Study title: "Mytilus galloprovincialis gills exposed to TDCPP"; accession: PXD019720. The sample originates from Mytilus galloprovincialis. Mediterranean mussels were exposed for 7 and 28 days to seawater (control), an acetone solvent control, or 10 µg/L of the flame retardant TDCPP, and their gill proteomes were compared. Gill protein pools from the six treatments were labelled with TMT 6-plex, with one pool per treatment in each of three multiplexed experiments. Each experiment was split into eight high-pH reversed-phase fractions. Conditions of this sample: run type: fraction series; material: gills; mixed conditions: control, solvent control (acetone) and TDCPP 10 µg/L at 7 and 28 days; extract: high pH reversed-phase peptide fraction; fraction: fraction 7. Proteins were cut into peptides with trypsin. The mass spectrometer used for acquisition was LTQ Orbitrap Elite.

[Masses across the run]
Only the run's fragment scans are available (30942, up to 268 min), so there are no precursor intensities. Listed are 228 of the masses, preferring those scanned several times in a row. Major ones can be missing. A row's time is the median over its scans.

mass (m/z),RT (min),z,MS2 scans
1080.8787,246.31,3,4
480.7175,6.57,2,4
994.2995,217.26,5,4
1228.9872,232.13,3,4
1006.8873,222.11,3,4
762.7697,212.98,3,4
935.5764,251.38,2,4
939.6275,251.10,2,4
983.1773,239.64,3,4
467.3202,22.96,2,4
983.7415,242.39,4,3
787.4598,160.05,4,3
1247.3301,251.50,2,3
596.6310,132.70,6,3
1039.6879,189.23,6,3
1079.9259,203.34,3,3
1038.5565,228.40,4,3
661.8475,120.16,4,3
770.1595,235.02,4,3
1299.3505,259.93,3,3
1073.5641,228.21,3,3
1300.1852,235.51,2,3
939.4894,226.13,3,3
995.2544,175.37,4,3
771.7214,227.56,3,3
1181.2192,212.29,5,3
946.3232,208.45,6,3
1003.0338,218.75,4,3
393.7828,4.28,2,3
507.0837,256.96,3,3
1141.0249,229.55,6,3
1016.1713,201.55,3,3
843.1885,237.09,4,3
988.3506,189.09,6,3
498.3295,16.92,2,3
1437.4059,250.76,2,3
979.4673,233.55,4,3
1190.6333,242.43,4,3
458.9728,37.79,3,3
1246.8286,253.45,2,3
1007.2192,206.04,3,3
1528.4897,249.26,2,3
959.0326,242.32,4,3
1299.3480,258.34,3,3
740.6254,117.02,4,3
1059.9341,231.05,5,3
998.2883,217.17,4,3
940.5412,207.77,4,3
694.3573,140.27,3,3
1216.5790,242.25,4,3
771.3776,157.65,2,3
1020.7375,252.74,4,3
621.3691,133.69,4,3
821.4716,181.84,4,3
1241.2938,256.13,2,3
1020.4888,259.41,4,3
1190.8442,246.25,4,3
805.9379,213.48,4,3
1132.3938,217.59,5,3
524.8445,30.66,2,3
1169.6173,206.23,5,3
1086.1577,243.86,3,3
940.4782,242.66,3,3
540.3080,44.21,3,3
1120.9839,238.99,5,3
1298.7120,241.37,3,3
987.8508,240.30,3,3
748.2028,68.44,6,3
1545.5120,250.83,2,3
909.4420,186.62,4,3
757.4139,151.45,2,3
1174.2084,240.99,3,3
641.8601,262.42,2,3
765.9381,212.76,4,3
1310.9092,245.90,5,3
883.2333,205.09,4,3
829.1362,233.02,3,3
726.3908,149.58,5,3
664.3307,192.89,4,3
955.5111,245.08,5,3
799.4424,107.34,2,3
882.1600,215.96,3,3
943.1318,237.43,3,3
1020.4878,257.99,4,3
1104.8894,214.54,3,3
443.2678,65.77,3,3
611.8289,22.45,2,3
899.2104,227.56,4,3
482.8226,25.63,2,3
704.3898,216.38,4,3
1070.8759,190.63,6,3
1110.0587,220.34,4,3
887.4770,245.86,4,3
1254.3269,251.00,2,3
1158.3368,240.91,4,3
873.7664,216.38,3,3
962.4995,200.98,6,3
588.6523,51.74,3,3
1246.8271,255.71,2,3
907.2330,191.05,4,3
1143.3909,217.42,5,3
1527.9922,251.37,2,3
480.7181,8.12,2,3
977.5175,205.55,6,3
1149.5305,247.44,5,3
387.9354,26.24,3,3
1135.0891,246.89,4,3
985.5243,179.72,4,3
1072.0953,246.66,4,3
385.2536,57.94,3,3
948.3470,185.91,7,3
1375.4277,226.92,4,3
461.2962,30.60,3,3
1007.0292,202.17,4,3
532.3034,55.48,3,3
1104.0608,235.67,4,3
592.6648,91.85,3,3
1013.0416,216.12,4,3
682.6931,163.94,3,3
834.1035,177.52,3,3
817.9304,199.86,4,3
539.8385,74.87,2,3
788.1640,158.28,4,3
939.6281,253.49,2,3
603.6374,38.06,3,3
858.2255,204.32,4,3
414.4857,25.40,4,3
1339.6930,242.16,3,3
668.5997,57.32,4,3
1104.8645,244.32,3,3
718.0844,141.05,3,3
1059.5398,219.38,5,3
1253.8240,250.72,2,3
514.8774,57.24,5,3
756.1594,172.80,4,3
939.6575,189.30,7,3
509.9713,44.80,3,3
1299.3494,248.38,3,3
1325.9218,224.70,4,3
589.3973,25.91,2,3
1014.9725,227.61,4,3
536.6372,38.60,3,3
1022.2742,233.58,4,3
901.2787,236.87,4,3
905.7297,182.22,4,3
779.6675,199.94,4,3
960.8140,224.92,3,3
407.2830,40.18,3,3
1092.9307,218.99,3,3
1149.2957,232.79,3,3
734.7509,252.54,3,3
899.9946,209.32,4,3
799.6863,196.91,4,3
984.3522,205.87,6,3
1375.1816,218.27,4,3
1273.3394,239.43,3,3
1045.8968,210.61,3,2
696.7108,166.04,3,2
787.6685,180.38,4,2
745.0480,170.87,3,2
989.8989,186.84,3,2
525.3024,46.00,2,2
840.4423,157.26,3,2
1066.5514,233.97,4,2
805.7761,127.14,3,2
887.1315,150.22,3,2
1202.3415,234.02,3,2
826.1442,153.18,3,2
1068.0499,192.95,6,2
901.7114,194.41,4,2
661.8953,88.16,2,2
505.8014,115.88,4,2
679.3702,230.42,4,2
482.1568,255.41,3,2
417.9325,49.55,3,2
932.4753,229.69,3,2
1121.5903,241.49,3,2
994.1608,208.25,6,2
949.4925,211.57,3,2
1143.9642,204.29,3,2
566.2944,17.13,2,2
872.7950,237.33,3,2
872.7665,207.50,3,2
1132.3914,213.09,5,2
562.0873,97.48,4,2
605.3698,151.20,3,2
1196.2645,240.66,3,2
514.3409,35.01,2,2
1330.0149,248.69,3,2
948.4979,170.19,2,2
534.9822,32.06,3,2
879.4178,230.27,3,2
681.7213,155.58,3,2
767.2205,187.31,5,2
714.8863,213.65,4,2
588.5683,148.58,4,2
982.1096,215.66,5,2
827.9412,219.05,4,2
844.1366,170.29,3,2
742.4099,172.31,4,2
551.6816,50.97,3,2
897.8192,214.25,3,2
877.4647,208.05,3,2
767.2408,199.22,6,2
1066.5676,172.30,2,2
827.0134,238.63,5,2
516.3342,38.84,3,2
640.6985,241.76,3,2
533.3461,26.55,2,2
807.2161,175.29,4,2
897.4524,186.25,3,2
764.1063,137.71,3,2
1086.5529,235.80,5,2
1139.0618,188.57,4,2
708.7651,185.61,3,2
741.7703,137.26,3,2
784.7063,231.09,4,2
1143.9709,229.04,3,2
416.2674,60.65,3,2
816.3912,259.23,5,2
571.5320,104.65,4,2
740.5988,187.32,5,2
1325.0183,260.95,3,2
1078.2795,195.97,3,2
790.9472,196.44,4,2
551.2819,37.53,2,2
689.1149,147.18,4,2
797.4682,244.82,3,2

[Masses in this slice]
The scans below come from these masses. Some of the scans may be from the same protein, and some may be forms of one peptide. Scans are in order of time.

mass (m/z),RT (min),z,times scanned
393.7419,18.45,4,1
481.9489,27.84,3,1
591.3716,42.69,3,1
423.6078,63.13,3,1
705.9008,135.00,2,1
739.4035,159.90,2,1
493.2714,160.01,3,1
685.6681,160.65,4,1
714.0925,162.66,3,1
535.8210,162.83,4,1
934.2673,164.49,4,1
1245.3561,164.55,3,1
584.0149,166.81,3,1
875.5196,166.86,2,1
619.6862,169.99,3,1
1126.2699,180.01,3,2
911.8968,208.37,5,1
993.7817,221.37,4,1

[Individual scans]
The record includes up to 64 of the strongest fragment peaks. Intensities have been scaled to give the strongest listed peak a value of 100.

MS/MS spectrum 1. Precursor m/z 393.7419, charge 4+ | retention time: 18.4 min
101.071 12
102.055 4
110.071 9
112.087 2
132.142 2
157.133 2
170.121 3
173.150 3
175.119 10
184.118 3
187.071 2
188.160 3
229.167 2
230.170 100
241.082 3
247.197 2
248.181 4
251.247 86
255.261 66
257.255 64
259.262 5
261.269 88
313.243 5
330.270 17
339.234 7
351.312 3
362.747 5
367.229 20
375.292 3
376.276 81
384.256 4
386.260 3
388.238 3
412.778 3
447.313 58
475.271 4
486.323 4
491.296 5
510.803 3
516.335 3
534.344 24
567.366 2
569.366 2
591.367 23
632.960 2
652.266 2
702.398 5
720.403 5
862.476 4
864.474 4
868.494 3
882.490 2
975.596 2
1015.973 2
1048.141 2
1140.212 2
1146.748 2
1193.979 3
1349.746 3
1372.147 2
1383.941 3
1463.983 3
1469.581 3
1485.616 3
Peptide call: [+229.1629]-HK[+229.1629]QEGSAK[+229.1629]
Certainty: 0.99
Peak labels: 376.276 = y1; 447.313 = y2; 534.344 = y3; 591.367 = y4; 720.403 = y5; 367.229 = b1; 184.118 = b1++; 362.747 = b2++; 491.296 = b4++; 516.335 = y3-H2O; 702.398 = y5-H2O; 510.803 = b5-H2O++; 339.234 = a1; 101.071 = imm(Q); 102.055 = imm(E); 110.071 = imm(H); 230.170 = cleaved tag

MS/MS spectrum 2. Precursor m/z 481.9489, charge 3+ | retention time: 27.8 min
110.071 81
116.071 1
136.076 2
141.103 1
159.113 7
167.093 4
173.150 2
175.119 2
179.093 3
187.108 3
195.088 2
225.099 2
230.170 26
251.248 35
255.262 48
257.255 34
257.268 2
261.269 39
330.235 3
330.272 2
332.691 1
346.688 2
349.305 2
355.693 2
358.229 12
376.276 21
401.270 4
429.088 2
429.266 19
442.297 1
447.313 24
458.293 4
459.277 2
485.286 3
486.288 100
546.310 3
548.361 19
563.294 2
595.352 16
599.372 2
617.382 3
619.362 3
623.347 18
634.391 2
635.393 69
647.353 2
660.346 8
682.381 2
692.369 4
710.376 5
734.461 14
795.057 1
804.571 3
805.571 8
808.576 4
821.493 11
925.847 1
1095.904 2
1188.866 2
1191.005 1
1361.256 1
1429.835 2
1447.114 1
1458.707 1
Peptide call: [+229.1629]-QAGHSVSTAK[+229.1629]
Certainty: 0.99
Peak labels: 376.276 = y1; 447.313 = y2; 548.361 = y3; 635.393 = y4; 734.461 = y5; 821.493 = y6; 358.229 = b1; 429.266 = b2; 486.288 = b3; 623.347 = b4; 710.376 = b5; 355.693 = b5++; 617.382 = y4-H2O; 692.369 = b5-H2O; 346.688 = b5-H2O++; 330.235 = a1; 401.270 = a2; 458.293 = a3; 595.352 = a4; 682.381 = a5; 159.113 = int. SV-CO; 167.093 = int. GH-CO; 187.108 = int. SV; 195.088 = int. GH; 225.099 = int. HS; 110.071 = imm(H); 230.170 = cleaved tag

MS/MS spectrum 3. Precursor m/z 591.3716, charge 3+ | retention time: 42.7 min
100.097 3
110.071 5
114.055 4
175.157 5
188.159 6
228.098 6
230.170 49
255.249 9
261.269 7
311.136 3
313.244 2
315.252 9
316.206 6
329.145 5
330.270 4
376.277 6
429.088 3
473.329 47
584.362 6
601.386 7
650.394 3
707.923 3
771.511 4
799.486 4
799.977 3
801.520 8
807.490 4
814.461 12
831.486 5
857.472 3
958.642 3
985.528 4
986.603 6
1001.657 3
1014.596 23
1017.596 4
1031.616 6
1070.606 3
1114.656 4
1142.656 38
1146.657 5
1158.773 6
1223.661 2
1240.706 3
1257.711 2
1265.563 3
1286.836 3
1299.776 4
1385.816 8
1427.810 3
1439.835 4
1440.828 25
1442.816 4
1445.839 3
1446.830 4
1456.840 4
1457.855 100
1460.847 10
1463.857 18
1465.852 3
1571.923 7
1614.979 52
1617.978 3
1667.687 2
Peptide call: [+42.0106]-ANTQK[+229.1629]K[+229.1629]QPK[+229.1629]
Certainty: 0.99
Peak labels: 376.277 = y1; 473.329 = y2; 601.386 = y3; 958.642 = y4; 114.055 = b1; 228.098 = b2; 329.145 = b3; 814.461 = b5; 1299.776 = b7; 650.394 = b7++; 584.362 = y3-NH3; 311.136 = b3-H2O; 230.170 = cleaved tag

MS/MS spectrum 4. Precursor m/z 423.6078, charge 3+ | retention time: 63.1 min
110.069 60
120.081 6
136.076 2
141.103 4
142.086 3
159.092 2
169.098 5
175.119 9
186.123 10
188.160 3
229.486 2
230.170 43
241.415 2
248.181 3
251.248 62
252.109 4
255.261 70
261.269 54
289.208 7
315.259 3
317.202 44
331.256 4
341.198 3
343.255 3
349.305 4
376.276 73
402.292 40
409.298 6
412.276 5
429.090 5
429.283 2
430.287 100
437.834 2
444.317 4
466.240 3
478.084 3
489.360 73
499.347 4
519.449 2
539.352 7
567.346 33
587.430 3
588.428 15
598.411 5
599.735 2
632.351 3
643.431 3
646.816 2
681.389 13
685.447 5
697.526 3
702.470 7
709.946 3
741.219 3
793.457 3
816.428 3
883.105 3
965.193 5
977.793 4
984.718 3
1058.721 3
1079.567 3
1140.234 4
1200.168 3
Peptide call: [+229.1629]-SIHNVIK[+229.1629]
Certainty: 0.90
Peak labels: 376.276 = y1; 489.360 = y2; 588.428 = y3; 702.470 = y4; 317.202 = b1; 430.287 = b2; 567.346 = b3; 681.389 = b4; 341.198 = b4++; 685.447 = y4-NH3; 412.276 = b2-H2O; 289.208 = a1; 402.292 = a2; 539.352 = a3; 252.109 = int. HN; 230.170 = cleaved tag

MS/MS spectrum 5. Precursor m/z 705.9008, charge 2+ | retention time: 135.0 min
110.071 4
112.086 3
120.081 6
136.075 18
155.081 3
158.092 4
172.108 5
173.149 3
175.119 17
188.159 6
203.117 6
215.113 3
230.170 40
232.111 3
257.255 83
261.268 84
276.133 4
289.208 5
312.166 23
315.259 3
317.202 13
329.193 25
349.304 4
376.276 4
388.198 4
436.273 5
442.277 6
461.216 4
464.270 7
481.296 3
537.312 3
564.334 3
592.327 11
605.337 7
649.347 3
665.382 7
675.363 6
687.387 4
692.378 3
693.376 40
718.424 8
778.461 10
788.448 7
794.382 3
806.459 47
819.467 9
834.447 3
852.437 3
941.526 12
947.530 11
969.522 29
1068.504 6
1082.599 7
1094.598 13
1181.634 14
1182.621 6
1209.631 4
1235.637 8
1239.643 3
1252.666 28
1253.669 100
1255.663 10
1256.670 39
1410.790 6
Peptide call: [+229.1629]-SFQTLYLPGR
Certainty: 0.99
Peak labels: 175.119 = y1; 329.193 = y3; 442.277 = y4; 605.337 = y5; 718.424 = y6; 819.467 = y7; 947.530 = y8; 1094.598 = y9; 317.202 = b1; 464.270 = b2; 592.327 = b3; 693.376 = b4; 806.459 = b5; 969.522 = b6; 1082.599 = b7; 158.092 = y1-NH3; 215.113 = y2-NH3; 312.166 = y3-NH3; 675.363 = b4-H2O; 788.448 = b5-H2O; 289.208 = a1; 436.273 = a2; 564.334 = a3; 665.382 = a4; 778.461 = a5; 941.526 = a6; 1410.790 = precursor; 112.086 = imm(R-NH3); 120.081 = imm(F); 136.075 = imm(Y); 230.170 = cleaved tag

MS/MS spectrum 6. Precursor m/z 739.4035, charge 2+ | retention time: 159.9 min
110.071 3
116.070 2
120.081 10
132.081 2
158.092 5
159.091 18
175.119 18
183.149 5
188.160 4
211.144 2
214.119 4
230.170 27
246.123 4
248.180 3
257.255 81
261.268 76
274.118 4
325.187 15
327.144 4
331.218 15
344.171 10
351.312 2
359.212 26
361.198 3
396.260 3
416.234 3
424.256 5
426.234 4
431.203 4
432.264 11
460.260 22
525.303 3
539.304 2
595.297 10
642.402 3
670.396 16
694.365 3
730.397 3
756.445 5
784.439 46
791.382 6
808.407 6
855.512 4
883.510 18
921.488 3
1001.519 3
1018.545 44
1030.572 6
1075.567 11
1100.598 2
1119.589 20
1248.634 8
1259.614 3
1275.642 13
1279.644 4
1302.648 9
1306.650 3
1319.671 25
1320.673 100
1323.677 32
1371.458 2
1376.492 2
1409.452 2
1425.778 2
Peptide call: [+229.1629]-ETPINVFSWR
Certainty: 0.99
Peak labels: 175.119 = y1; 361.198 = y2; 595.297 = y4; 694.365 = y5; 808.407 = y6; 921.488 = y7; 1018.545 = y8; 1119.589 = y9; 359.212 = b1; 460.260 = b2; 670.396 = b4; 784.439 = b5; 883.510 = b6; 1030.572 = b7; 158.092 = y1-NH3; 344.171 = y2-NH3; 431.203 = y3-NH3; 791.382 = y6-NH3; 1001.519 = y8-NH3; 539.304 = b3-H2O; 331.218 = a1; 432.264 = a2; 642.402 = a4; 756.445 = a5; 855.512 = a6; 730.397 = precursor-H2O++; 183.149 = int. PI-CO; 211.144 = int. PI; 214.119 = int. NV; 246.123 = int. SW-CO; 274.118 = int. SW; 325.187 = int. PIN; 424.256 = int. PINV; 426.234 = int. TPIN; 120.081 = imm(F); 159.091 = imm(W); 230.170 = cleaved tag

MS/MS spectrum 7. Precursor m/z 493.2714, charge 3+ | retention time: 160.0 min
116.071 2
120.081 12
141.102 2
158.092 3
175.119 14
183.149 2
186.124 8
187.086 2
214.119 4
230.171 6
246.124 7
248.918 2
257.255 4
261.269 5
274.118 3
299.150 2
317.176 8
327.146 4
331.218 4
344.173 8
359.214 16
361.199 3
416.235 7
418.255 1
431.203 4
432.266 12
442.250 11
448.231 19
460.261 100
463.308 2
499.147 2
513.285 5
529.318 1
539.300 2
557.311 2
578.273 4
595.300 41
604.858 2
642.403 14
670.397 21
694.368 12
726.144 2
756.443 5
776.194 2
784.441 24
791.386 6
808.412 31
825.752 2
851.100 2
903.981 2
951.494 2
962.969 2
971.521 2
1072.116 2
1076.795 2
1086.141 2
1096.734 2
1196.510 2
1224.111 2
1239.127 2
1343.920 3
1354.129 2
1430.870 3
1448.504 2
Same neutral mass as scan 6, in a different charge state and at about the same time. Shared peaks include scan 6's b2, b4, b5, y1, y2, y4, y5 and y6.
Peptide call: [+229.1629]-ETPINVFSWR
Certainty: 0.99
Peak labels: 175.119 = y1; 361.199 = y2; 448.231 = y3; 595.300 = y4; 694.368 = y5; 808.412 = y6; 359.214 = b1; 460.261 = b2; 557.311 = b3; 670.397 = b4; 784.441 = b5; 158.092 = y1-NH3; 344.173 = y2-NH3; 431.203 = y3-NH3; 578.273 = y4-NH3; 791.386 = y6-NH3; 442.250 = b2-H2O; 539.300 = b3-H2O; 331.218 = a1; 432.266 = a2; 529.318 = a3; 642.403 = a4; 756.443 = a5; 186.124 = int. NV-CO; 214.119 = int. NV; 246.124 = int. SW-CO; 274.118 = int. SW; 120.081 = imm(F); 230.171 = cleaved tag

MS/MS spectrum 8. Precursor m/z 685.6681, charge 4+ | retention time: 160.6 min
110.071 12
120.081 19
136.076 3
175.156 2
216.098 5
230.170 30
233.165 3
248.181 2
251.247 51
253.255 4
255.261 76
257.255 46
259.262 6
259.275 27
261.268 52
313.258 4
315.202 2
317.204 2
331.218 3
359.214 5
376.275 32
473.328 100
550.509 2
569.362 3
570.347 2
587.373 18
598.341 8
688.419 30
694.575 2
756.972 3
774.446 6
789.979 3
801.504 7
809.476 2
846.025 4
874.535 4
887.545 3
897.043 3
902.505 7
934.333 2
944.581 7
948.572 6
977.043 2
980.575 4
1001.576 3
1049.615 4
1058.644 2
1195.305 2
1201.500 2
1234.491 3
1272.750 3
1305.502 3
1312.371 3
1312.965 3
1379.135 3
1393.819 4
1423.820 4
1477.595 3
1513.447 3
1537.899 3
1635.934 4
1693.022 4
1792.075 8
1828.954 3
Peptide call: [+229.1629]-ELK[+229.1629]DK[+229.1629]EFLTFLTNPK[+229.1629]
Certainty: 0.99
Peak labels: 376.275 = y1; 473.328 = y2; 587.373 = y3; 688.419 = y4; 801.504 = y5; 948.572 = y6; 1049.615 = y7; 359.214 = b1; 944.581 = b4; 846.025 = b8++; 1792.075 = b9; 569.362 = y3-H2O; 570.347 = y3-NH3; 887.545 = b9-H2O++; 331.218 = a1; 120.081 = imm(F); 230.170 = cleaved tag

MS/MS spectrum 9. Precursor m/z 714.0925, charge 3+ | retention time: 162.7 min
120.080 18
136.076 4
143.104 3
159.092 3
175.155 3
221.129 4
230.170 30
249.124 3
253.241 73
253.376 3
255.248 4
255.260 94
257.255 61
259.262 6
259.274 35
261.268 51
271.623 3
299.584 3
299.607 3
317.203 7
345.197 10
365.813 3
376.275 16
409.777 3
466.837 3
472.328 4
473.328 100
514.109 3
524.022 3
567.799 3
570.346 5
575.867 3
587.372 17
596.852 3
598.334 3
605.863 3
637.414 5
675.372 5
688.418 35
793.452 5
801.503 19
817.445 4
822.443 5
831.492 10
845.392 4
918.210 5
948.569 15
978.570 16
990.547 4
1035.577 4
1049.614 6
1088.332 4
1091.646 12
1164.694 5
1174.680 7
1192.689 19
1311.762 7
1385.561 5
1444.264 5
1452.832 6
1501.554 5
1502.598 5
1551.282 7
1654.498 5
Relative to scan 8, the neutral mass is about 599.39 Da lighter. The peaks in common include that scan's y1, y2, y3, y4, y5, y6 and y7. Shifted by that mass: scan 8's b4 to 345.197 (b1 here), b9 to 1192.689 (b6 here).
Peptide call: [+229.1629]-DK[+229.1629]EFLTFLTNPK[+229.1629]
Certainty: 0.99
Peak labels: 376.275 = y1; 473.328 = y2; 587.372 = y3; 688.418 = y4; 801.503 = y5; 948.569 = y6; 1049.614 = y7; 345.197 = b1; 831.492 = b3; 978.570 = b4; 1091.646 = b5; 1192.689 = b6; 596.852 = b6++; 1452.832 = b8; 570.346 = y3-NH3; 1174.680 = b6-H2O; 317.203 = a1; 1164.694 = a6; 120.080 = imm(F); 230.170 = cleaved tag

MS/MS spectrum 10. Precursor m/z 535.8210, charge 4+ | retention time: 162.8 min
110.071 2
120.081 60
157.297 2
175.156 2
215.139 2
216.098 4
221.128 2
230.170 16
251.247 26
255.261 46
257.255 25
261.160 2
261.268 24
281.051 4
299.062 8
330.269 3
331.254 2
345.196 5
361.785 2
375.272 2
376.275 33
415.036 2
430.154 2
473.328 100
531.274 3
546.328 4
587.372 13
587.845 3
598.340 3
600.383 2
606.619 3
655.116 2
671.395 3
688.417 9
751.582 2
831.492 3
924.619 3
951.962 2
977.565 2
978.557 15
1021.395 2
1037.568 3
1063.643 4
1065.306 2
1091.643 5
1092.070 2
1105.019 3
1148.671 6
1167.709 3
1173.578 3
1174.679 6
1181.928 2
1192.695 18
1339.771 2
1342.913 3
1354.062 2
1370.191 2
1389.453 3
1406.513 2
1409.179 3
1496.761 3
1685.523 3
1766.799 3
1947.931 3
The same neutral mass as scan 9, in a different charge state and at about the same time. The peaks in common include scan 9's b3, b4, b5, b6, y1, y2, y3 and y4.
Peptide call: [+229.1629]-DK[+229.1629]EFLTFLTNPK[+229.1629]
Certainty: 0.99
Peak labels: 376.275 = y1; 473.328 = y2; 587.372 = y3; 688.417 = y4; 345.196 = b1; 831.492 = b3; 978.557 = b4; 1091.643 = b5; 546.328 = b5++; 1192.695 = b6; 1339.771 = b7; 671.395 = y4-NH3; 1174.679 = b6-H2O; 587.845 = b6-H2O++; 215.139 = int. LT; 216.098 = int. TN; 261.160 = int. FL; 120.081 = imm(F); 230.170 = cleaved tag

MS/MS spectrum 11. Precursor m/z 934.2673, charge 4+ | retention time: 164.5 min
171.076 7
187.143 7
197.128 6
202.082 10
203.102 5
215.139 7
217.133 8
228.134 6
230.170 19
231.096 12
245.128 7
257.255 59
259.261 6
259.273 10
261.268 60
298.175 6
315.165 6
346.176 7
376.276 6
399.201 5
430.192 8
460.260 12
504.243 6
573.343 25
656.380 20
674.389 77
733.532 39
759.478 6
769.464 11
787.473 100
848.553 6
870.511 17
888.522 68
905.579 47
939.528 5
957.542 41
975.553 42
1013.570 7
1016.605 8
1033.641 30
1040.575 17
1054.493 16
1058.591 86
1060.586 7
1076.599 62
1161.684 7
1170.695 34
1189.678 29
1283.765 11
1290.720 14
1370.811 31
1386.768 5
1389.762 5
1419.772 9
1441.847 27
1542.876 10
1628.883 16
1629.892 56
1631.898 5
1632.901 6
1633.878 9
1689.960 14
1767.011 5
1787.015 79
Peptide call: [+229.1629]-TELTLTSTITESNLDVPFTASLHQGDK[+229.1629]K[+229.1629]
Certainty: 0.99
Peak labels: 376.276 = y1; 733.532 = y2; 848.553 = y3; 905.579 = y4; 1033.641 = y5; 1170.695 = y6; 1370.811 = y8; 1441.847 = y9; 1689.960 = y11; 1787.015 = y12; 460.260 = b2; 573.343 = b3; 674.389 = b4; 787.473 = b5; 888.522 = b6; 975.553 = b7; 1076.599 = b8; 1189.678 = b9; 1290.720 = b10; 1419.772 = b11; 1016.605 = y5-NH3; 1628.883 = y26-H2O++; 656.380 = b4-H2O; 769.464 = b5-H2O; 870.511 = b6-H2O; 957.542 = b7-H2O; 1058.591 = b8-H2O; 759.478 = a5; 1161.684 = a9; 187.143 = int. LT-CO; 197.128 = int. VP; 202.082 = int. SN; 203.102 = int. TE-CO; 215.139 = int. LT; 217.133 = int. PF-CO; 228.134 = int. NL; 231.096 = int. TE; 245.128 = int. PF; 315.165 = int. SNL; 346.176 = int. PFT; 430.192 = int. SNLD; 504.243 = int. PFTAS; 230.170 = cleaved tag

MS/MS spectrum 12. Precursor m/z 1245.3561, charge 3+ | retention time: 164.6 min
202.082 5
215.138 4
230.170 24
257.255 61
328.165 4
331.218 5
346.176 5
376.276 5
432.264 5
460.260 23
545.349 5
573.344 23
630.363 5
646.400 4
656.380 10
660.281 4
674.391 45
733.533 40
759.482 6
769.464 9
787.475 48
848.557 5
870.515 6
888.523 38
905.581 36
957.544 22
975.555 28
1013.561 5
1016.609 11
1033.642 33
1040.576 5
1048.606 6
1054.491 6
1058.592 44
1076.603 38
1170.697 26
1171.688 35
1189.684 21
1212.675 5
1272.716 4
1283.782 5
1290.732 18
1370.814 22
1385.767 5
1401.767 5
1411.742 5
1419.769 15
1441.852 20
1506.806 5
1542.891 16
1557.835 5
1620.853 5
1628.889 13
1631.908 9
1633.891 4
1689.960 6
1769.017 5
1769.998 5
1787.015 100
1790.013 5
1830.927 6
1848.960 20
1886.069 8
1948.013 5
Same neutral mass as scan 11, in a different charge state and at about the same time. Shared peaks include that scan's y3, y4, y5, y6, y8, y9, y11 and y12.
Peptide call: [+229.1629]-TELTLTSTITESNLDVPFTASLHQGDK[+229.1629]K[+229.1629]
Certainty: 0.99
Peak labels: 376.276 = y1; 733.533 = y2; 848.557 = y3; 905.581 = y4; 1033.642 = y5; 1170.697 = y6; 1283.782 = y7; 1370.814 = y8; 1441.852 = y9; 1542.891 = y10; 1689.960 = y11; 1787.015 = y12; 331.218 = b1; 460.260 = b2; 573.344 = b3; 674.391 = b4; 787.475 = b5; 888.523 = b6; 975.555 = b7; 1076.603 = b8; 1189.684 = b9; 1290.732 = b10; 1419.769 = b11; 1506.806 = b12; 1620.853 = b13; 1848.960 = b15; 1948.013 = b16; 1016.609 = y5-NH3; 1769.017 = y12-H2O; 1769.998 = y12-NH3; 1048.606 = y15-H2O++; 1628.889 = y26-H2O++; 656.380 = b4-H2O; 769.464 = b5-H2O; 870.515 = b6-H2O; 957.544 = b7-H2O; 1058.592 = b8-H2O; 1272.716 = b10-H2O; 1401.767 = b11-H2O; 432.264 = a2; 545.349 = a3; 646.400 = a4; 759.482 = a5; 202.082 = int. SN; 215.138 = int. LT; 328.165 = int. PFT-H2O; 346.176 = int. PFT; 230.170 = cleaved tag

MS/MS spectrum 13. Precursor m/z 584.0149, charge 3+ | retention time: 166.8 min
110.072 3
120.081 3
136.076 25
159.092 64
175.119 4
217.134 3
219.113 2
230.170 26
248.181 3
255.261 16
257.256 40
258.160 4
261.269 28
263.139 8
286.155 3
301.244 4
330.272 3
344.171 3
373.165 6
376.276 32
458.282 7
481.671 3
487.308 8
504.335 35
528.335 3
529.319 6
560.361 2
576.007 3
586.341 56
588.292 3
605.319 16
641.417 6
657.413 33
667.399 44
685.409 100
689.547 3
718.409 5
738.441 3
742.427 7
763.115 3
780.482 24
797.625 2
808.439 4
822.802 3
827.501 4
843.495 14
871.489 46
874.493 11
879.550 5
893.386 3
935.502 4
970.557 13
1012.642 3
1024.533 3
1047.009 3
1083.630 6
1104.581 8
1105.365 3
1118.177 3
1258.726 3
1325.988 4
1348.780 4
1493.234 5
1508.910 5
Peptide call: [+229.1629]-VEAGVWVLYQK[+229.1629]
Certainty: 0.99
Peak labels: 376.276 = y1; 504.335 = y2; 667.399 = y3; 780.482 = y4; 879.550 = y5; 458.282 = b2; 529.319 = b3; 586.341 = b4; 685.409 = b5; 871.489 = b6; 970.557 = b7; 487.308 = y2-NH3; 301.244 = a1; 657.413 = a5; 843.495 = a6; 258.160 = int. VW-CO; 286.155 = int. VW; 136.076 = imm(Y); 159.092 = imm(W); 230.170 = cleaved tag

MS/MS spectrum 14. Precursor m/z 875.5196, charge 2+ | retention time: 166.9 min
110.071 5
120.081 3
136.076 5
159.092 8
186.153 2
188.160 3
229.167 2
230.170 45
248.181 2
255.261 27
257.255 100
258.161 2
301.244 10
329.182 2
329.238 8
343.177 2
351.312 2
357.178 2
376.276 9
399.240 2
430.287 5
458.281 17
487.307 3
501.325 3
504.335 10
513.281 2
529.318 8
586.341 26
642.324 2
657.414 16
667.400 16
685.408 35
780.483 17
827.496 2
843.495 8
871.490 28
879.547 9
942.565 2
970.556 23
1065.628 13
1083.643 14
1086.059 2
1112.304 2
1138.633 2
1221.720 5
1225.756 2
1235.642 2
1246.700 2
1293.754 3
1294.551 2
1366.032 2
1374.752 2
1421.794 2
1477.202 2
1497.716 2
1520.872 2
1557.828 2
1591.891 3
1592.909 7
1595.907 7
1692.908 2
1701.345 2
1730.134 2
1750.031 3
The same neutral mass as scan 13, in a different charge state and at about the same time. The peaks in common include that scan's b5, b6, b7, y1, y2, y3, y4 and y5.
Peptide call: [+229.1629]-VEAGVWVLYQK[+229.1629]
Certainty: 0.99
Peak labels: 376.276 = y1; 504.335 = y2; 667.400 = y3; 780.483 = y4; 879.547 = y5; 1065.628 = y6; 1221.720 = y8; 1421.794 = y10; 329.238 = b1; 458.281 = b2; 529.318 = b3; 586.341 = b4; 685.408 = b5; 871.490 = b6; 970.556 = b7; 1083.643 = b8; 1246.700 = b9; 1374.752 = b10; 487.307 = y2-NH3; 301.244 = a1; 430.287 = a2; 501.325 = a3; 657.414 = a5; 843.495 = a6; 942.565 = a7; 1750.031 = precursor; 343.177 = int. GVW; 357.178 = int. EAGV; 399.240 = int. WVL; 136.076 = imm(Y); 159.092 = imm(W); 230.170 = cleaved tag

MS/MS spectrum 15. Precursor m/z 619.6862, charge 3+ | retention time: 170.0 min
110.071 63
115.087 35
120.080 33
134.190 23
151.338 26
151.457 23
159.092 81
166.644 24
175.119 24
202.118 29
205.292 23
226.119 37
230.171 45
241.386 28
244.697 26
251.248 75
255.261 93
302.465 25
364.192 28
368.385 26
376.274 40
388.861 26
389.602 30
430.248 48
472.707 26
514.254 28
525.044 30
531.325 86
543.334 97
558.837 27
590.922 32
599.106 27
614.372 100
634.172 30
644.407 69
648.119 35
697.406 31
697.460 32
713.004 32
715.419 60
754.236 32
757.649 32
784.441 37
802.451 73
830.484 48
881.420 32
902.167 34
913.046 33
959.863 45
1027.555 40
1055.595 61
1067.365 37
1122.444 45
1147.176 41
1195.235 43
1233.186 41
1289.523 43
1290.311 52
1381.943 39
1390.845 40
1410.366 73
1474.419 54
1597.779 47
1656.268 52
Peptide call: [+229.1629]-EALATSPQWLVGLSR
Certainty: 0.99
Peak labels: 175.119 = y1; 531.325 = y5; 644.407 = y6; 830.484 = y7; 1055.595 = y9; 430.248 = b2; 543.334 = b3; 614.372 = b4; 715.419 = b5; 802.451 = b6; 1027.555 = b8; 697.406 = b5-H2O; 784.441 = b6-H2O; 159.092 = imm(W); 230.171 = cleaved tag

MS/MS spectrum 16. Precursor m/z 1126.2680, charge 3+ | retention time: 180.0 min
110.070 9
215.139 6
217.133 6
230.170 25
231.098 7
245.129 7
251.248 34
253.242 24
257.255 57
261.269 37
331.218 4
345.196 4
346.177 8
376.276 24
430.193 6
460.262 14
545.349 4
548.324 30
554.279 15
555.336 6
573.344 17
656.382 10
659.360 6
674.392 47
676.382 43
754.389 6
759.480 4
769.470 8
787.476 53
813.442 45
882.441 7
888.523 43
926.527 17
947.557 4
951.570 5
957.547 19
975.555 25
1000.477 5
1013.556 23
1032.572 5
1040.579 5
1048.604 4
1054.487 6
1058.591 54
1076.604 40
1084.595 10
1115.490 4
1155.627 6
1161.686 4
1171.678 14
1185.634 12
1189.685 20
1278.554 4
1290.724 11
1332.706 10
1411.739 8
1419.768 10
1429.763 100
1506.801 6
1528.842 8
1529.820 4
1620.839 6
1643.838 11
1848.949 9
Against scan 11, this peptide measures about 357.26 Da lighter. Recurring here: that scan's b5, b6, b7, b8, b9, b10, b11 and y1. Shifted by that mass: that scan's y4 to 548.324 (y3 here), y5 to 676.382 (y4 here), y6 to 813.442 (y5 here), y8 to 1013.556 (y7 here), y9 to 1084.595 (y8 here).
Peptide call: [+229.1629]-TELTLTSTITESNLDVPFTASLHQGDK[+229.1629]
Certainty: 0.99
Peak labels: 376.276 = y1; 548.324 = y3; 676.382 = y4; 813.442 = y5; 926.527 = y6; 1013.556 = y7; 1084.595 = y8; 1185.634 = y9; 1332.706 = y10; 1429.763 = y11; 1528.842 = y12; 331.218 = b1; 460.262 = b2; 573.344 = b3; 674.392 = b4; 787.476 = b5; 888.523 = b6; 975.555 = b7; 1076.604 = b8; 1189.685 = b9; 1290.724 = b10; 1419.768 = b11; 1506.801 = b12; 1620.839 = b13; 1848.949 = b15; 659.360 = y4-NH3; 1411.739 = y11-H2O; 555.336 = b3-H2O; 656.382 = b4-H2O; 769.470 = b5-H2O; 957.547 = b7-H2O; 1058.591 = b8-H2O; 1171.678 = b9-H2O; 545.349 = a3; 759.480 = a5; 947.557 = a7; 1048.604 = a8; 1161.686 = a9; 215.139 = int. LT; 217.133 = int. PF-CO; 231.098 = int. TE; 245.129 = int. PF; 346.177 = int. PFT; 430.193 = int. SNLD; 110.070 = imm(H); 230.170 = cleaved tag

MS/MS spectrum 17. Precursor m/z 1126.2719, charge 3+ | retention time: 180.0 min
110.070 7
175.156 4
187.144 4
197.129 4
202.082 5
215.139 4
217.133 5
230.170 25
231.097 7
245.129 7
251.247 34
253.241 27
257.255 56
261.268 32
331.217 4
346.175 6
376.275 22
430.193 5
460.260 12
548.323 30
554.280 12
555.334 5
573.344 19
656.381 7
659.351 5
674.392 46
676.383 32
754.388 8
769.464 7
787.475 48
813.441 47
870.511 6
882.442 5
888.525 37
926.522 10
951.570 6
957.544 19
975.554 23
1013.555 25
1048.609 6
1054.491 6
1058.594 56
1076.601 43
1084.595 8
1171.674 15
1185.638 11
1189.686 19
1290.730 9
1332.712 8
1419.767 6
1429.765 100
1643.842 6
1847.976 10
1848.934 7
Same precursor as scan 16 and at about the same time. Shared peaks include scan 16's y4, y5, y6, y7, y8, y9, y10 and y11.
Peptide call: [+229.1629]-TELTLTSTITESNLDVPFTASLHQGDK[+229.1629]
Certainty: 0.99
Peak labels: 376.275 = y1; 548.323 = y3; 676.383 = y4; 813.441 = y5; 926.522 = y6; 1013.555 = y7; 1084.595 = y8; 1185.638 = y9; 1332.712 = y10; 1429.765 = y11; 331.217 = b1; 460.260 = b2; 573.344 = b3; 674.392 = b4; 787.475 = b5; 888.525 = b6; 975.554 = b7; 1076.601 = b8; 1189.686 = b9; 1290.730 = b10; 1419.767 = b11; 659.351 = y4-NH3; 555.334 = b3-H2O; 656.381 = b4-H2O; 769.464 = b5-H2O; 870.511 = b6-H2O; 957.544 = b7-H2O; 1058.594 = b8-H2O; 1171.674 = b9-H2O; 1048.609 = a8; 187.144 = int. LT-CO; 197.129 = int. VP; 202.082 = int. SN; 215.139 = int. LT; 217.133 = int. PF-CO; 231.097 = int. TE; 245.129 = int. PF; 346.175 = int. PFT; 430.193 = int. SNLD; 110.070 = imm(H); 230.170 = cleaved tag

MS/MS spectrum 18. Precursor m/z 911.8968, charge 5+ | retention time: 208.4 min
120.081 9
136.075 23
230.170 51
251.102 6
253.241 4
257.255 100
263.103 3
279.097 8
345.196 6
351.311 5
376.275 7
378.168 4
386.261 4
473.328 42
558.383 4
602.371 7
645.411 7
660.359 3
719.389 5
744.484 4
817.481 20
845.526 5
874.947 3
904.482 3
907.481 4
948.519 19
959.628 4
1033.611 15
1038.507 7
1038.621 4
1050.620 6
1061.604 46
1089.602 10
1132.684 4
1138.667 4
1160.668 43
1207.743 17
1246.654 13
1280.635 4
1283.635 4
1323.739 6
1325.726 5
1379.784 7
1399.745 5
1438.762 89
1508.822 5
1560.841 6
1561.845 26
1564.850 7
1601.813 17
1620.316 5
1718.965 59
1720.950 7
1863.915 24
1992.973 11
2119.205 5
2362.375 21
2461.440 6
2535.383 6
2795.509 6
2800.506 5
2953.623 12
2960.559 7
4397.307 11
Peptide call: [+229.1629]-DK[+229.1629]DMIVYDYFDETVSSLK[+229.1629]PLEGDFTK[+229.1629]EPK[+229.1629]
Certainty: 0.99
Peak labels: 376.275 = y1; 473.328 = y2; 602.371 = y3; 959.628 = y4; 1207.743 = y6; 1379.784 = y8; 1508.822 = y9; 1718.965 = y11; 1038.621 = y12++; 1138.667 = y14++; 345.196 = b1; 817.481 = b3; 948.519 = b4; 1061.604 = b5; 1160.668 = b6; 1323.739 = b7; 1438.762 = b8; 1601.813 = b9; 874.947 = b10++; 1863.915 = b11; 1992.973 = b12; 1038.507 = b13-H2O++; 1033.611 = a5; 1132.684 = a6; 251.102 = int. YD-CO; 263.103 = int. FD; 279.097 = int. YD; 378.168 = int. VYD; 558.383 = int. SLK[+229.1629]; 645.411 = int. SSLK[+229.1629]; 120.081 = imm(F); 136.075 = imm(Y); 230.170 = cleaved tag

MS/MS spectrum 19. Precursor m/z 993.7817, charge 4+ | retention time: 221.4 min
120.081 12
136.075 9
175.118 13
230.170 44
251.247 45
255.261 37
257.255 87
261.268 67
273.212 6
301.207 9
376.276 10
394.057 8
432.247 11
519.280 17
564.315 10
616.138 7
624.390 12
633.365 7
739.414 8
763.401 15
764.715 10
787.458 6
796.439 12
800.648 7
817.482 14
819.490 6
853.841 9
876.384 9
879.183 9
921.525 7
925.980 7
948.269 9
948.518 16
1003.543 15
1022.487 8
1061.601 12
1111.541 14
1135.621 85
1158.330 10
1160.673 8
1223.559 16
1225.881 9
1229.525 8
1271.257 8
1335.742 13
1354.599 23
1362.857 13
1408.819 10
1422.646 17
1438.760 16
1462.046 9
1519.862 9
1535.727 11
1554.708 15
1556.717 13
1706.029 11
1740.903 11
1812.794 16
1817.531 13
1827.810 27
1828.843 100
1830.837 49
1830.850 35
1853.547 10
Compared with scan 18, the neutral mass is about 583.35 Da lighter. The peaks in common include scan 18's b3, b4, b5, b6, b8 and y1. Shifted by that mass: scan 18's y6 to 624.390 (y3 here), y8 to 796.439 (y5 here), y11 to 1135.621 (y8 here).
Peptide call: [+229.1629]-DK[+229.1629]DMIVYDYFDETVSSLK[+229.1629]PLEGDFTK[+229.1629]
Certainty: 0.90
Peak labels: 376.276 = y1; 624.390 = y3; 739.414 = y4; 796.439 = y5; 1135.621 = y8; 817.482 = b3; 948.518 = b4; 1061.601 = b5; 1160.673 = b6; 1438.760 = b8; 120.081 = imm(F); 136.075 = imm(Y); 230.170 = cleaved tag

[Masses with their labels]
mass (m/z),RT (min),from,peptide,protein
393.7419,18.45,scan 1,[+229.1629]-HK[+229.1629]QEGSAK[+229.1629],glutamate--tRNA ligase (A0A8B6CIW3)
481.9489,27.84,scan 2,[+229.1629]-QAGHSVSTAK[+229.1629],Uncharacterized protein (A0A8B6GEI5)
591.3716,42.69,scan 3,[+42.0106]-ANTQK[+229.1629]K[+229.1629]QPK[+229.1629],Beta/gamma crystallin 'Greek key' domain-containing protein (A0A8B6BM26)
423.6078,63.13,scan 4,[+229.1629]-SIHNVIK[+229.1629],Uncharacterized protein (A0A8B6GEI5)
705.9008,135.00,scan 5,[+229.1629]-SFQTLYLPGR,Beta/gamma crystallin 'Greek key' domain-containing protein (A0A8B6BM26)
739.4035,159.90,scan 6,[+229.1629]-ETPINVFSWR,Beta/gamma crystallin 'Greek key' domain-containing protein (A0A8B6BM26)
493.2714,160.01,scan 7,[+229.1629]-ETPINVFSWR,Beta/gamma crystallin 'Greek key' domain-containing protein (A0A8B6BM26)
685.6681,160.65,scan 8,[+229.1629]-ELK[+229.1629]DK[+229.1629]EFLTFLTNPK[+229.1629],Uncharacterized protein (A0A8B6GEI5)
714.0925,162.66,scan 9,[+229.1629]-DK[+229.1629]EFLTFLTNPK[+229.1629],Uncharacterized protein (A0A8B6GEI5)
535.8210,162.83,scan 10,[+229.1629]-DK[+229.1629]EFLTFLTNPK[+229.1629],Uncharacterized protein (A0A8B6GEI5)
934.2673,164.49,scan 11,[+229.1629]-TELTLTSTITESNLDVPFTASLHQGDK[+229.1629]K[+229.1629],Beta/gamma crystallin 'Greek key' domain-containing protein (A0A8B6BM26)
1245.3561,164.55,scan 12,[+229.1629]-TELTLTSTITESNLDVPFTASLHQGDK[+229.1629]K[+229.1629],Beta/gamma crystallin 'Greek key' domain-containing protein (A0A8B6BM26)
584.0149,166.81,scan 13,[+229.1629]-VEAGVWVLYQK[+229.1629],Beta/gamma crystallin 'Greek key' domain-containing protein (A0A8B6BM26)
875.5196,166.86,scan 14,[+229.1629]-VEAGVWVLYQK[+229.1629],Beta/gamma crystallin 'Greek key' domain-containing protein (A0A8B6BM26)
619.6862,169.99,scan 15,[+229.1629]-EALATSPQWLVGLSR,Cytochrome b-c1 complex subunit 7 (A0A8B6FTK6)
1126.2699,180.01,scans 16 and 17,[+229.1629]-TELTLTSTITESNLDVPFTASLHQGDK[+229.1629],Beta/gamma crystallin 'Greek key' domain-containing protein (A0A8B6BM26)
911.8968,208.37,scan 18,[+229.1629]-DK[+229.1629]DMIVYDYFDETVSSLK[+229.1629]PLEGDFTK[+229.1629]EPK[+229.1629],Beta/gamma crystallin 'Greek key' domain-containing protein (A0A8B6BM26)
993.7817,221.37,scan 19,[+229.1629]-DK[+229.1629]DMIVYDYFDETVSSLK[+229.1629]PLEGDFTK[+229.1629],Beta/gamma crystallin 'Greek key' domain-containing protein (A0A8B6BM26)

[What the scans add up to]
- Scans 2, 4, 8, 9 and 10: 4 peptides of Uncharacterized protein (MGAL_10B026612, A0A8B6GEI5). These scans cover residues 247-263 and 266-280 of its 449 residues.
- Scans 3, 5, 6, 7, 11, 12, 13, 14, 16, 17, 18 and 19: 8 peptides of Beta/gamma crystallin 'Greek key' domain-containing protein (MGAL_10B016810, A0A8B6BM26). These scans cover residues 2-10, 47-57, 82-110, 161-170, 216-225 and 321-348 of its 372 residues.